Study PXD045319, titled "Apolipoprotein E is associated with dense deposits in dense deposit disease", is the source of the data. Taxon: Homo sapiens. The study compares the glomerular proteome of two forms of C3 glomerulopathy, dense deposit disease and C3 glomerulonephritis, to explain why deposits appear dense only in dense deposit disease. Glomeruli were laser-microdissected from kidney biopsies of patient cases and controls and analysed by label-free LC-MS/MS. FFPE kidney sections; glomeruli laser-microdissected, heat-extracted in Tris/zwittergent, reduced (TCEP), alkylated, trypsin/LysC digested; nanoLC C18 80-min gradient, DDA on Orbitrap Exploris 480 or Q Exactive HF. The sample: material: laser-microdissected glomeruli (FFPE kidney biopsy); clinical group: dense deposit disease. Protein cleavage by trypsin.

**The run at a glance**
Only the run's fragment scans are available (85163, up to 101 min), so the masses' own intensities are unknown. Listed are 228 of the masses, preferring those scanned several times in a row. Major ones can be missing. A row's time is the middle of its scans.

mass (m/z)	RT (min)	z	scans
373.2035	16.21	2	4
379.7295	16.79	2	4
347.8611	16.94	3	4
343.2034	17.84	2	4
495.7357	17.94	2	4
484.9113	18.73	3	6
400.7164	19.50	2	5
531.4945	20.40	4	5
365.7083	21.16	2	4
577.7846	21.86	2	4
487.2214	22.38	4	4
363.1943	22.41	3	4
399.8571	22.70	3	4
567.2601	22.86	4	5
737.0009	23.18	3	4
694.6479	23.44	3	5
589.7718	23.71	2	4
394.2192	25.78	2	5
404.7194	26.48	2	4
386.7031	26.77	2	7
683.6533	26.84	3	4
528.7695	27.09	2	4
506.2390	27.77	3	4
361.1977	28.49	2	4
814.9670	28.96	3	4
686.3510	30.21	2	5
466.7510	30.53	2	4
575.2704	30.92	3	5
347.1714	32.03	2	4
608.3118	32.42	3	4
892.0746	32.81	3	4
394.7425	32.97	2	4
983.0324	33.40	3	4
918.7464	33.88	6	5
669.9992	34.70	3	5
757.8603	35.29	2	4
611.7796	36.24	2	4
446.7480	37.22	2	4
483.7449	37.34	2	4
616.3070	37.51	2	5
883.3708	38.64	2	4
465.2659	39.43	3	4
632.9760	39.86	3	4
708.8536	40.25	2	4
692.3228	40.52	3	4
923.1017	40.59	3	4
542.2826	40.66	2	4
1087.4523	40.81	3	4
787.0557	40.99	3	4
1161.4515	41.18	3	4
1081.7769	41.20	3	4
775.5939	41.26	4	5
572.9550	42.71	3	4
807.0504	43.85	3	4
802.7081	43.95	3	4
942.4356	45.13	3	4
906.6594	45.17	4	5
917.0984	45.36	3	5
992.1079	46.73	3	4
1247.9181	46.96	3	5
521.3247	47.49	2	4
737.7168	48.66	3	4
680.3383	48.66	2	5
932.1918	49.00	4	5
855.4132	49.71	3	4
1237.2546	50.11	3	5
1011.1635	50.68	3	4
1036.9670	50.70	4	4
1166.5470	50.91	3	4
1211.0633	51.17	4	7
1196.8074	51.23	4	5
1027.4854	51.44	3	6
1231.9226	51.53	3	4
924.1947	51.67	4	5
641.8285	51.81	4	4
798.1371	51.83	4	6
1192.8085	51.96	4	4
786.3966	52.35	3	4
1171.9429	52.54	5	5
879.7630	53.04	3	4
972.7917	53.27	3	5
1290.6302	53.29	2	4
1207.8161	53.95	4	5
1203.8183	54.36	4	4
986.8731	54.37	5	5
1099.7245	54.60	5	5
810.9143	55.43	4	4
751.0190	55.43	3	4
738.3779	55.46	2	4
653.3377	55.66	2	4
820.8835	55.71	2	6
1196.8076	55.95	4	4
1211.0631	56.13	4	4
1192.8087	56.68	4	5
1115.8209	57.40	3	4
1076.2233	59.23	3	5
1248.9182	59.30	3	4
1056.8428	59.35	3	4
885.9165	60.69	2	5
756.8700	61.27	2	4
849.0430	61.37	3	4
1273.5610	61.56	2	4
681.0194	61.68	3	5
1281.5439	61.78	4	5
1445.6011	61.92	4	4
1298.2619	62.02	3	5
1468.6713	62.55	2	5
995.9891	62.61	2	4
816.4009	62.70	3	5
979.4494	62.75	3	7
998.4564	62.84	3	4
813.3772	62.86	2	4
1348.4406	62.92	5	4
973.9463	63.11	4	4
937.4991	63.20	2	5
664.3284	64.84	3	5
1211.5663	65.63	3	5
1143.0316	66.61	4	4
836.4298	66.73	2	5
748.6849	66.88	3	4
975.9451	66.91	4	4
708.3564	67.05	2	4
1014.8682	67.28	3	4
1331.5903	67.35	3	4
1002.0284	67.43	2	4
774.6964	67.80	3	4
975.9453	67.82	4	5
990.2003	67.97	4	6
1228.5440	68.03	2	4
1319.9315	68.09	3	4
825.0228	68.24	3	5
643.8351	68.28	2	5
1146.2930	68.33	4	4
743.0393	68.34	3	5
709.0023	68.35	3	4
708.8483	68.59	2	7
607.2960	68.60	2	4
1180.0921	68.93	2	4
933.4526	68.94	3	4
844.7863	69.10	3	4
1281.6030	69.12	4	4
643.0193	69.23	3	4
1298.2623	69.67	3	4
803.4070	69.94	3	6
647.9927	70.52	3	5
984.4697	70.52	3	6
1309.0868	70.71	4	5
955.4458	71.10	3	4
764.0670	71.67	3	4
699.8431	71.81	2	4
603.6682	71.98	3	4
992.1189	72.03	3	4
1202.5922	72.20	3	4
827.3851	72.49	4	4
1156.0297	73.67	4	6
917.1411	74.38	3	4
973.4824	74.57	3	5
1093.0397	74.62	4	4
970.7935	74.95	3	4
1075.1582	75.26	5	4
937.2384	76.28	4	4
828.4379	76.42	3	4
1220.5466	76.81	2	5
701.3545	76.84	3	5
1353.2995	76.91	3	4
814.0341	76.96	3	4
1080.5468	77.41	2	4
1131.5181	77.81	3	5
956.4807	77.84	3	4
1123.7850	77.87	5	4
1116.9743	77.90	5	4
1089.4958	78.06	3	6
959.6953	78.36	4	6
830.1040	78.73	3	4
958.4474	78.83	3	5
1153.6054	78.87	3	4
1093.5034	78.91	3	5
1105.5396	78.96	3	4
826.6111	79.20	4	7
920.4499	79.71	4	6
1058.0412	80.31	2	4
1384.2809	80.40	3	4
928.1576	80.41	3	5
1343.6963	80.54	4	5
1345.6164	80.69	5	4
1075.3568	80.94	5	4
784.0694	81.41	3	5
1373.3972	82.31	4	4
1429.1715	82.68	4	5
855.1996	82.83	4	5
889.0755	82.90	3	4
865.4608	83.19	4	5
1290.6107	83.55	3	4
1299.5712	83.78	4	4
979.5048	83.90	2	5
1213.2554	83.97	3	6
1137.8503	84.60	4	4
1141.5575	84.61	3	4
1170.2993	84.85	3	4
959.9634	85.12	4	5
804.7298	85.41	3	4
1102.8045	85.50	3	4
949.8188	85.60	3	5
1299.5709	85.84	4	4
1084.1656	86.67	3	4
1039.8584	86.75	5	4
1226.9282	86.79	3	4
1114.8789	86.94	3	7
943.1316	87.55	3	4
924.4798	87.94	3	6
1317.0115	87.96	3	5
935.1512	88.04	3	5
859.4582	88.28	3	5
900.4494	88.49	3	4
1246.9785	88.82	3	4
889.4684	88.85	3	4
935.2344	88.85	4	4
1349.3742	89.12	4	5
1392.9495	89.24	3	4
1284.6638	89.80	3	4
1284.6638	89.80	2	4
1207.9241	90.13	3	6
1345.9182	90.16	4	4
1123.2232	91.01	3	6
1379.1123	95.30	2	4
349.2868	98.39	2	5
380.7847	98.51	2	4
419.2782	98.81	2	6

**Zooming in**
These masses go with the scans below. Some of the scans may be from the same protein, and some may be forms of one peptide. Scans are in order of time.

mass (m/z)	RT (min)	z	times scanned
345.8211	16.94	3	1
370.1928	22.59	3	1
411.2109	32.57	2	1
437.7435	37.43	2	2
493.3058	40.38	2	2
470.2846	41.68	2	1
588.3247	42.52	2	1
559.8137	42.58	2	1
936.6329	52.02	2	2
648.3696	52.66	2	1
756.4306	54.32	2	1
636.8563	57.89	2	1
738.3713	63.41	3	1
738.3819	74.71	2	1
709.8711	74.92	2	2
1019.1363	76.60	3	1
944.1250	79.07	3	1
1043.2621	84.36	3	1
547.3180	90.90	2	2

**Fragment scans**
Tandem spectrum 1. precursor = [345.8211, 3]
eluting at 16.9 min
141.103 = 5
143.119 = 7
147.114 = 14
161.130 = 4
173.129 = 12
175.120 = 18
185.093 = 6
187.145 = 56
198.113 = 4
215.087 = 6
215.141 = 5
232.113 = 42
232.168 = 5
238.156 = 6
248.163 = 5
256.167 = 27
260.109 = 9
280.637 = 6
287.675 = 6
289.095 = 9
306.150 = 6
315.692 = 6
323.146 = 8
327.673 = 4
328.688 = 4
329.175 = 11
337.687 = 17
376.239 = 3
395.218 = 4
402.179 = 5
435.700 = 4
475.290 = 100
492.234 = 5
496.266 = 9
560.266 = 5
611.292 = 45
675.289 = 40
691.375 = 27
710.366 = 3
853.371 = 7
Peak labels:
  175.120 y1
  496.266 y4
  611.292 y5
  306.150 y5++
First choice: SSSYDPHSR
P(correct): 90%
Also possible: nothing close

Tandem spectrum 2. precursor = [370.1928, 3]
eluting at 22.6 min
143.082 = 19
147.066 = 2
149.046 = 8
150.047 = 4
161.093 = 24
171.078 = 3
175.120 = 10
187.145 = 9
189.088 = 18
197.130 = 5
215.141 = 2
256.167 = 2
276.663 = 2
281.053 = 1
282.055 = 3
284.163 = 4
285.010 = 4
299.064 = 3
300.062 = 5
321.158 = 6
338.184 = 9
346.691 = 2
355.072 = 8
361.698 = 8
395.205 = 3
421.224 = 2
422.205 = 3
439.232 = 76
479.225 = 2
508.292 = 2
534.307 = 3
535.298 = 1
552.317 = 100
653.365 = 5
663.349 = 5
Peak labels:
  175.120 y1
  338.184 y2
  439.232 y3
  552.317 y4
  276.663 y4++
  197.130 b2
  284.163 b3
  321.158 y2-NH3
  421.224 y3-H2O
  422.205 y3-NH3
  534.307 y4-H2O
  346.691 y6-H2O++
  256.167 a3
  187.145 internal-IT-CO
  215.141 internal-IT
First choice: VPSDSAITYR
P(correct): 99%
Also possible: nothing close

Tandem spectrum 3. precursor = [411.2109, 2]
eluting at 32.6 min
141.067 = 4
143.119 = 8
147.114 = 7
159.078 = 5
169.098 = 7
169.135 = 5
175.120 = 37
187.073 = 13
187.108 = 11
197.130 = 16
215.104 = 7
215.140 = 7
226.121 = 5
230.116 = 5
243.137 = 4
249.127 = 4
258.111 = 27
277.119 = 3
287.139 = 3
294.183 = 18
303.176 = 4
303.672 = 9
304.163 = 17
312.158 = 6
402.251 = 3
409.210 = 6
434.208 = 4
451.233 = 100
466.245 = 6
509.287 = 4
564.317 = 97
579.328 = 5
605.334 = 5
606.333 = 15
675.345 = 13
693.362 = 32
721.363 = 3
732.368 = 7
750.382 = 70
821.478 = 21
Peak labels:
  175.120 y1
  304.163 y2
  451.233 y3
  564.317 y4
  693.362 y5
  750.382 y6
  258.111 b3
  287.139 y2-NH3
  434.208 y3-NH3
  675.345 y5-H2O
  732.368 y6-H2O
  230.116 a3
  159.078 internal-GE-CO
  187.073 internal-GE
  215.140 internal-EI-CO
  243.137 internal-EI
  249.127 internal-FE-CO
  277.119 internal-FE
First choice: AGEIFER
P(correct): 99%
Also possible: nothing close

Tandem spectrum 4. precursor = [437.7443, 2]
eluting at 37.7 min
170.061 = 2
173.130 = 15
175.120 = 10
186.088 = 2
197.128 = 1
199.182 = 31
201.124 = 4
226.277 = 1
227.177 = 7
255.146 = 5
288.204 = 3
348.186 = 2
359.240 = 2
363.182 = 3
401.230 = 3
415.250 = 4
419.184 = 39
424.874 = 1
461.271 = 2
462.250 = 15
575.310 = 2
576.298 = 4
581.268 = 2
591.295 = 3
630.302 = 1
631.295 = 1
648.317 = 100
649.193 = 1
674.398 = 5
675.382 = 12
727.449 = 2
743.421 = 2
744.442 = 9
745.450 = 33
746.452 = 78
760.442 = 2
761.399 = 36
Peak labels:
  175.120 y1
  363.182 y3
  462.250 y4
  591.295 y5
  648.317 y6
  761.399 y7
  227.177 b2
  630.302 y6-H2O
  631.295 y6-NH3
  199.182 a2
First choice: ILGEVGMR
P(correct): 99%
Also possible: nothing close

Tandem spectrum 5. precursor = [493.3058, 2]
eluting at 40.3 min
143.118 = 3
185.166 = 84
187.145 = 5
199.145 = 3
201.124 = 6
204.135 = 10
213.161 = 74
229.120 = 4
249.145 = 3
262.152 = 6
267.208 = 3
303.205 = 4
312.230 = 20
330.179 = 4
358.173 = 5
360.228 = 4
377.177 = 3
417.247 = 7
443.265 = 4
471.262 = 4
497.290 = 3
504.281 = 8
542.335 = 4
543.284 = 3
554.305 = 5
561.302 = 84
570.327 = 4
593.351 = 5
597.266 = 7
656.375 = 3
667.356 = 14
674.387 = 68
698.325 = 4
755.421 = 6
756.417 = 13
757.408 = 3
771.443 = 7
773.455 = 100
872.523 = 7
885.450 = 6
Peak labels:
  204.135 y2
  303.205 y3
  360.228 y4
  417.247 y5
  504.281 y6
  561.302 y7
  674.387 y8
  773.455 y9
  872.523 y10
  213.161 b2
  312.230 b3
  656.375 y8-H2O
  185.166 a2
  199.145 internal-VV
First choice: LVVLGSGGVGK
P(correct): 99%
Also possible: nothing close

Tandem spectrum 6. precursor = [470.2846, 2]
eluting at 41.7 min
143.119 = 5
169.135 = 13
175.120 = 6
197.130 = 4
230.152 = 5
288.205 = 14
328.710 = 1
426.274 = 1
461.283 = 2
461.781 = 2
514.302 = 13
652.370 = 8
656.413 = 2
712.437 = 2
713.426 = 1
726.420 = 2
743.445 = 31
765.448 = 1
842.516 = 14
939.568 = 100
Peak labels:
  175.120 y1
  288.205 y2
  514.302 y4
  743.445 y6
  842.516 y7
  197.130 b2
  426.274 b4
  652.370 b6
  765.448 b7
  726.420 y6-NH3
  169.135 a2
  461.283 p-H2O++
  939.568 p
  230.152 internal-KT
  461.781 p-H2O++ M+1
First choice: PVKTEPLR
P(correct): 95%
Also possible: nothing close

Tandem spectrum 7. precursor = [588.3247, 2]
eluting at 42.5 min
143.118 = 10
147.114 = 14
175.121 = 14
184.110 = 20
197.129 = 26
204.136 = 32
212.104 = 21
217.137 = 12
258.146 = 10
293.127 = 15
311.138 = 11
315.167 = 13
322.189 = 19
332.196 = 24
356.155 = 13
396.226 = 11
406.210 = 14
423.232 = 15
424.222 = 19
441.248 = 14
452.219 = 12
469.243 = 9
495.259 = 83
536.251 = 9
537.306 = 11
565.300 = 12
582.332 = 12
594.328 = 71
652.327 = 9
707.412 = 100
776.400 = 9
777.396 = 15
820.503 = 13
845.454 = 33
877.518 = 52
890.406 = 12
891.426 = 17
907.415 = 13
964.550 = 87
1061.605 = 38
Peak labels:
  147.114 y1
  204.136 y2
  332.196 y3
  495.259 y4
  594.328 y5
  707.412 y6
  820.503 y7
  877.518 y8
  964.550 y9
  1061.605 y10
  212.104 b2
  356.155 b4
  469.243 b5
  582.332 b6
  315.167 y3-NH3
  184.110 a2
  441.248 a5
  258.146 internal-SGL
First choice: (+57.02)-GPSGLLVYQGK
P(correct): 80%
Also possible: something else - 20%

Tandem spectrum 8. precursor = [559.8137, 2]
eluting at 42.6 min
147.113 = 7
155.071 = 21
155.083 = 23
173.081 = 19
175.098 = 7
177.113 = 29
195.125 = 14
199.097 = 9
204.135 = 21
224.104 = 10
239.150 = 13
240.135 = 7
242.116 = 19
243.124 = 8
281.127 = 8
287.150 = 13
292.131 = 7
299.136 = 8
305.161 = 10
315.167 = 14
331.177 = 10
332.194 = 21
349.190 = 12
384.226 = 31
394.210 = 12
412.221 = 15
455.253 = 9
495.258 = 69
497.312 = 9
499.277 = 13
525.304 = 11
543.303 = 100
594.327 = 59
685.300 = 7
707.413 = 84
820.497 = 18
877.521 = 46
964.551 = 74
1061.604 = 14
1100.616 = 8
Peak labels:
  147.113 y1
  204.135 y2
  332.194 y3
  495.258 y4
  594.327 y5
  707.413 y6
  820.497 y7
  877.521 y8
  964.551 y9
  1061.604 y10
  155.083 b2
  242.116 b3
  299.136 b4
  412.221 b5
  525.304 b6
  315.167 y3-NH3
  224.104 b3-H2O
  281.127 b4-H2O
  394.210 b5-H2O
  384.226 a5
  497.312 a6
  292.131 internal-YQ
First choice: GPSGLLVYQGK
P(correct): 99%
Also possible: nothing close

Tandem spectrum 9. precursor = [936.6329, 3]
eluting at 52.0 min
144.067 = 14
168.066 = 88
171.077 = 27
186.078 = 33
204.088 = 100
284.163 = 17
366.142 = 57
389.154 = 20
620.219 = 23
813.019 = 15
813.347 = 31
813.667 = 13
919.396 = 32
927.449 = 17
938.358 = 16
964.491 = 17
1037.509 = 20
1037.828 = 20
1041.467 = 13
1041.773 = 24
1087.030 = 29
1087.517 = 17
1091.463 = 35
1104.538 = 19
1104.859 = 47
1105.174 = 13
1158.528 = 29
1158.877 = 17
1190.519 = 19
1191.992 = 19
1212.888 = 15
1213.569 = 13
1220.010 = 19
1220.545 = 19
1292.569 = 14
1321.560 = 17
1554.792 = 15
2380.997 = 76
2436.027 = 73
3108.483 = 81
Peak labels: no ion series assigned
First choice: unassigned

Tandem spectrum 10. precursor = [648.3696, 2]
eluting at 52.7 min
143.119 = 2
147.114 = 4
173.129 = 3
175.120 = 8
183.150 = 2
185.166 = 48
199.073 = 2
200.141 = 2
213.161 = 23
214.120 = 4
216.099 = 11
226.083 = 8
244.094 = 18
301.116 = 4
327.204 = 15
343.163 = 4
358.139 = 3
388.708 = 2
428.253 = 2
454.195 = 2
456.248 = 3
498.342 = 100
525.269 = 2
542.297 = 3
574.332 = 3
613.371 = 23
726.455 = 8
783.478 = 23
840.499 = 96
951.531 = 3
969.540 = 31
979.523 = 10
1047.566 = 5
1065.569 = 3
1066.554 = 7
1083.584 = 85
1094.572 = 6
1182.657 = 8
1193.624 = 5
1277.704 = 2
Peak labels:
  175.120 y1
  498.342 y4
  613.371 y5
  726.455 y6
  783.478 y7
  840.499 y8
  969.540 y9
  1083.584 y10
  542.297 y10++
  1182.657 y11
  213.161 b2
  327.204 b3
  456.248 b4
  951.531 y9-H2O
  1065.569 y10-H2O
  1066.554 y10-NH3
  185.166 a2
  428.253 a4
  214.120 internal-VN
  216.099 internal-NE-CO
  226.083 internal-NE-H2O
  244.094 internal-NE
  301.116 internal-NEG
  343.163 internal-VNE
  358.139 internal-NEGG
First choice: IVNEGGIDPLLR
P(correct): 99%
Also possible: nothing close

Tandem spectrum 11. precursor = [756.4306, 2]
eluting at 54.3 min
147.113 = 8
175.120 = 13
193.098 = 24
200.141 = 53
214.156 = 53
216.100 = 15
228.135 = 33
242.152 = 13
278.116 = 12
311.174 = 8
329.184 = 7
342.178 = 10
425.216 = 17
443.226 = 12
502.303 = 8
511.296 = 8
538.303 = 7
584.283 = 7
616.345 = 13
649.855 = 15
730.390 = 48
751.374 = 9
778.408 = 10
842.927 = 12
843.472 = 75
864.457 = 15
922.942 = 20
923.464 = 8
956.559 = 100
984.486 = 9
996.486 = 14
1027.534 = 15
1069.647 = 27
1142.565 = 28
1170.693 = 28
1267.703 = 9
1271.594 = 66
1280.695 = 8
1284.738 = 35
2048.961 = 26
Peak labels:
  147.113 y1
  502.303 y4
  616.345 y5
  730.390 y6
  843.472 y7
  956.559 y8
  1069.647 y9
  1170.693 y10
  1284.738 y11
  228.135 b2
  342.178 b3
  443.226 b4
  1267.703 y11-NH3
  425.216 b4-H2O
  538.303 b5-H2O
  200.141 a2
  214.156 internal-QI-CO
  216.100 internal-NT
  242.152 internal-QI
  311.174 internal-LNT-H2O
  329.184 internal-LNT
First choice: NLNTLLLNNNQIK
P(correct): 99%
Also possible: nothing close

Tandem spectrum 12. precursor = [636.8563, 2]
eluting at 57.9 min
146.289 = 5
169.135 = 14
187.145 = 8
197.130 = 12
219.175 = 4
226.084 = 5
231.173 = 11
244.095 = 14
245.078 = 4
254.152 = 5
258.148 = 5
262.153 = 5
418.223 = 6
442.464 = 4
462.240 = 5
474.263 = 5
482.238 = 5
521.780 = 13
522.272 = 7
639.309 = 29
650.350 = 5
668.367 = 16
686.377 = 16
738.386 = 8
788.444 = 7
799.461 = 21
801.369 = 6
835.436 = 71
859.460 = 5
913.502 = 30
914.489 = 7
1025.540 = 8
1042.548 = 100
Peak labels:
  231.173 y2
  474.263 y4
  686.377 b6
  799.461 b7
  913.502 b8
  1042.548 b9
  521.780 b9++
  254.152 b2-H2O
  668.367 b6-H2O
  226.084 internal-NE-H2O
  244.095 internal-NE
First choice: EK(+14.02)LEATINELV
P(correct): 65%
Also possible: E(+14.02)KLEATINELV - 15%; EKLE(+14.02)ATINELV - 10%

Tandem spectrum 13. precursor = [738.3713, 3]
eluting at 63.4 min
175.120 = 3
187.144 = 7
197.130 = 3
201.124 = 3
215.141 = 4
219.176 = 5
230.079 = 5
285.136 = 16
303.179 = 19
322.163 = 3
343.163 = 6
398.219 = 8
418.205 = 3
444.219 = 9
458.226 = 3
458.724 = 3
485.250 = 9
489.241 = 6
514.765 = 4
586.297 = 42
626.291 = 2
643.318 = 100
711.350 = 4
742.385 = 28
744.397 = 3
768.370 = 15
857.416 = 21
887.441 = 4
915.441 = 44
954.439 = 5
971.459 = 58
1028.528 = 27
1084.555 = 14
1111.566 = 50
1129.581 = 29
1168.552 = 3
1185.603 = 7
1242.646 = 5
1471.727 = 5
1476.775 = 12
Peak labels:
  175.120 y1
  303.179 y3
  418.205 y4
  489.241 y5
  586.297 y6
  643.318 y7
  322.163 y7++
  742.385 y8
  857.416 y9
  971.459 y10
  285.136 b2
  398.219 b3
  485.250 b4
  711.350 b6
  768.370 b7
  915.441 b8
  458.226 b8++
  1028.528 b9
  514.765 b9++
  1129.581 b10
  1242.646 b11
  1471.727 b13
  626.291 y7-NH3
  954.439 y10-NH3
  1111.566 b10-H2O
  887.441 a8
  187.144 internal-LT-CO
  197.130 internal-LT-H2O
  201.124 internal-IS
  215.141 internal-LT
  230.079 internal-ND
  343.163 internal-IND
  458.724 b8++ M+1
First choice: FHISPEGFLTINDVGPADAGR
P(correct): 99%
Also possible: nothing close

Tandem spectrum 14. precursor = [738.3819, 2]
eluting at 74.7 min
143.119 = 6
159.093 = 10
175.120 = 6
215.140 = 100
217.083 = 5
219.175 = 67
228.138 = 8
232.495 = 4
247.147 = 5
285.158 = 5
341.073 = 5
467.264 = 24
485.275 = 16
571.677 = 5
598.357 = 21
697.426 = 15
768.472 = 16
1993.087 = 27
Peak labels:
  215.140 y2
  228.138 b2
  285.158 b3
  485.275 b5
  598.357 b6
  697.426 b7
  768.472 b8
  467.264 b5-H2O
  143.119 a1
First choice: (+57.02)-LGGSLIVAFEGC(+57.02)PV
P(correct): 75%
Also possible: something else - 25%

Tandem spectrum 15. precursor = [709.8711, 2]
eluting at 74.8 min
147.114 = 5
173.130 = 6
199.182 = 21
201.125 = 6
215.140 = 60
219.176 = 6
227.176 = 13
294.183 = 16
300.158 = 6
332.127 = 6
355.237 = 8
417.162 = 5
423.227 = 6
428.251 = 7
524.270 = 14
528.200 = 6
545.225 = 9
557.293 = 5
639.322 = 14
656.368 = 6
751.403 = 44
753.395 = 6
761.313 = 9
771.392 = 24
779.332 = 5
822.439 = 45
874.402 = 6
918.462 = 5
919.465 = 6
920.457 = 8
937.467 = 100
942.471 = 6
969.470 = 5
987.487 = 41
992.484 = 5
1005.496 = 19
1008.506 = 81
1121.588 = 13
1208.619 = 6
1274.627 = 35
Peak labels:
  215.140 y2
  779.332 y7
  428.251 b5
First choice: LGGSLIVAFEGC(+57.02)PV
P(correct): 60%
Also possible: something else - 40%

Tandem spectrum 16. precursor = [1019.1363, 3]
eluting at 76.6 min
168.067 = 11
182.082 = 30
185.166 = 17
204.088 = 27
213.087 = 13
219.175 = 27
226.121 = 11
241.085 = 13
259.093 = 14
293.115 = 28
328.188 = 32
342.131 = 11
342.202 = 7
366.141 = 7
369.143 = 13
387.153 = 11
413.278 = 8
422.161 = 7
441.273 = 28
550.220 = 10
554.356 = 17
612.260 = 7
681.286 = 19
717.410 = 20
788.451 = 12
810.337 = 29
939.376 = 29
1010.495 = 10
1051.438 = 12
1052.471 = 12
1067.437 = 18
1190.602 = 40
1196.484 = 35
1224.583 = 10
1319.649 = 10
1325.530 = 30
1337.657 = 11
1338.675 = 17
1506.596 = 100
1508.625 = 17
Peak labels:
  182.082 y1
  1051.438 y8
  1506.596 y13
  328.188 b3
  441.273 b4
  554.356 b5
  717.410 b6
  788.451 b7
  1190.602 b11
  1337.657 b12
  293.115 y2-H2O
  422.161 y3-H2O
  550.220 y4-H2O
  1319.649 b12-H2O
  185.166 a2
  413.278 a4
  213.087 internal-PD
  226.121 internal-PQ
  259.093 internal-EE
  342.131 internal-PDE
  342.202 internal-DIL
  369.143 internal-QEE-H2O
  387.153 internal-QEE
  612.260 internal-PQEEQ
First choice: IVDILYATDEGFVIPDEGGPQEEQEEY
P(correct): 90%
Also possible: nothing close

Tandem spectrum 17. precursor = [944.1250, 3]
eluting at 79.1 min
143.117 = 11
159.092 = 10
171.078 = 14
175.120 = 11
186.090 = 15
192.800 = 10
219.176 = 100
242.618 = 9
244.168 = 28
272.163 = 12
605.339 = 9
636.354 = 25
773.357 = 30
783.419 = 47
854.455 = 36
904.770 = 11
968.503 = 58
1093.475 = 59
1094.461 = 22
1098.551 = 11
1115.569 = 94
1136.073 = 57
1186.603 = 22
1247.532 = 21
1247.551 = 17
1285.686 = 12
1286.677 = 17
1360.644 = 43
Peak labels:
  175.120 y1
  636.354 y6
  783.419 y7
  854.455 y8
  968.503 y9
  1115.569 y10
  1285.686 y12
  272.163 b2
  1093.475 b9
  1247.532 b11
  773.357 b14++
  1098.551 y10-NH3
  244.168 a2
  186.090 internal-NA
First choice: (+57.02)-TLGEYHGYDPGINAGIFNAFATAAFR
P(correct): 20%
Also possible: TLGEYH(+57.02)GYDPGINAGIFNAFATAAFR - 10%; something else - 70%

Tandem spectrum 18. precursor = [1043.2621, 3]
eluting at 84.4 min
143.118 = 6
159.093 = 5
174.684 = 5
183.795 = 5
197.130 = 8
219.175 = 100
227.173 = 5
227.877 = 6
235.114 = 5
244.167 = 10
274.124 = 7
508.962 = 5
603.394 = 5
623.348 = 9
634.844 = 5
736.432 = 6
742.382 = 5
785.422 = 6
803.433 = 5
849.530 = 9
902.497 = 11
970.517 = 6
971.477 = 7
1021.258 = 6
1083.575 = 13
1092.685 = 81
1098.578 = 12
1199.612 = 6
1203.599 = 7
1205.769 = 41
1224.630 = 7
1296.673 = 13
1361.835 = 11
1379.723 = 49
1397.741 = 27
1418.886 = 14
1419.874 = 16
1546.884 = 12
Peak labels: no ion series assigned
First choice: no peptide assigned

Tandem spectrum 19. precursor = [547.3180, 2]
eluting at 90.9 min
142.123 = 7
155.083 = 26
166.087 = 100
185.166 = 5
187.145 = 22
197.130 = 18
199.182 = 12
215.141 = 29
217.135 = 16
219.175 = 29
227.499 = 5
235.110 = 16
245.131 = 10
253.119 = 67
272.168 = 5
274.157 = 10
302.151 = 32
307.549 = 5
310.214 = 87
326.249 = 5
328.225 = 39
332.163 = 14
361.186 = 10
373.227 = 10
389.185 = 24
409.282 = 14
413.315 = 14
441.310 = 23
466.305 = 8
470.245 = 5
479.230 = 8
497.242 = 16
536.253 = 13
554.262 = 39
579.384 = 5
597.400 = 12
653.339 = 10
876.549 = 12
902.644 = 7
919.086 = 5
Peak labels:
  166.087 y1
  253.119 y2
  497.242 y4
  554.262 y5
  653.339 y6
  215.141 b2
  328.225 b3
  441.310 b4
  597.400 b6
  235.110 y2-H2O
  479.230 y4-H2O
  536.253 y5-H2O
  197.130 b2-H2O
  310.214 b3-H2O
  579.384 b6-H2O
  187.145 a2
  413.315 a4
  155.083 internal-GP
  217.135 internal-PF-CO
  245.131 internal-PF
  302.151 internal-GPF
  332.163 internal-PFS
  389.185 internal-GPFS
First choice: LTIIVGPFSF
P(correct): 99%
Also possible: nothing close

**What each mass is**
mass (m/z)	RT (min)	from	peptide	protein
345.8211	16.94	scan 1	SSSYDPHSR	NKTR
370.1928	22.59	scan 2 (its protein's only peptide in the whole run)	VPSDSAITYR	NCOR2 (rests on one peptide)
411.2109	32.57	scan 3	AGEIFER	PXDN
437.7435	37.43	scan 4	ILGEVGMR	PXDN
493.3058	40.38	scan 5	LVVLGSGGVGK	RAP1B (or a close relative)
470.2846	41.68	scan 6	PVKTEPLR	NKTR
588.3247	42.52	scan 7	(+57.02)-GPSGLLVYQGK (uncertain)	CYB5R3, if the peptide is right
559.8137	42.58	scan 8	GPSGLLVYQGK	CYB5R3
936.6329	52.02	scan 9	not assigned	-
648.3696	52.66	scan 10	IVNEGGIDPLLR	PXDN
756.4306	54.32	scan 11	NLNTLLLNNNQIK	PXDN
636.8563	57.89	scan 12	EK(+14.02)LEATINELV (site uncertain)	TXN
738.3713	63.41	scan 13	FHISPEGFLTINDVGPADAGR	PXDN
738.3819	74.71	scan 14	(+57.02)-LGGSLIVAFEGC(+57.02)PV (uncertain)	DSTN, if the peptide is right
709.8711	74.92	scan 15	LGGSLIVAFEGC(+57.02)PV (uncertain)	DSTN, if the peptide is right
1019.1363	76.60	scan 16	IVDILYATDEGFVIPDEGGPQEEQEEY	MAPRE1
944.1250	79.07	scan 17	(+57.02)-TLGEYHGYDPGINAGIFNAFATAAFR (only a guess)	PXDN, if the peptide is right
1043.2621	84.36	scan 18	not assigned	-
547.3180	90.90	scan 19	LTIIVGPFSF	EFEMP1

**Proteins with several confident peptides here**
- Scans 1 and 6: 2 peptides of NK-tumor recognition protein (NKTR, P30414). These scans cover residues 579-586 and 1390-1398 of its 1462 residues.
- Scans 3, 4, 10, 11 and 13: 5 peptides of Peroxidasin homolog (PXDN, Q92626). These scans cover residues 87-99, 571-591, 675-681, 1038-1045 and 1108-1119 of its 1479 residues. Scan 17 may belong here too.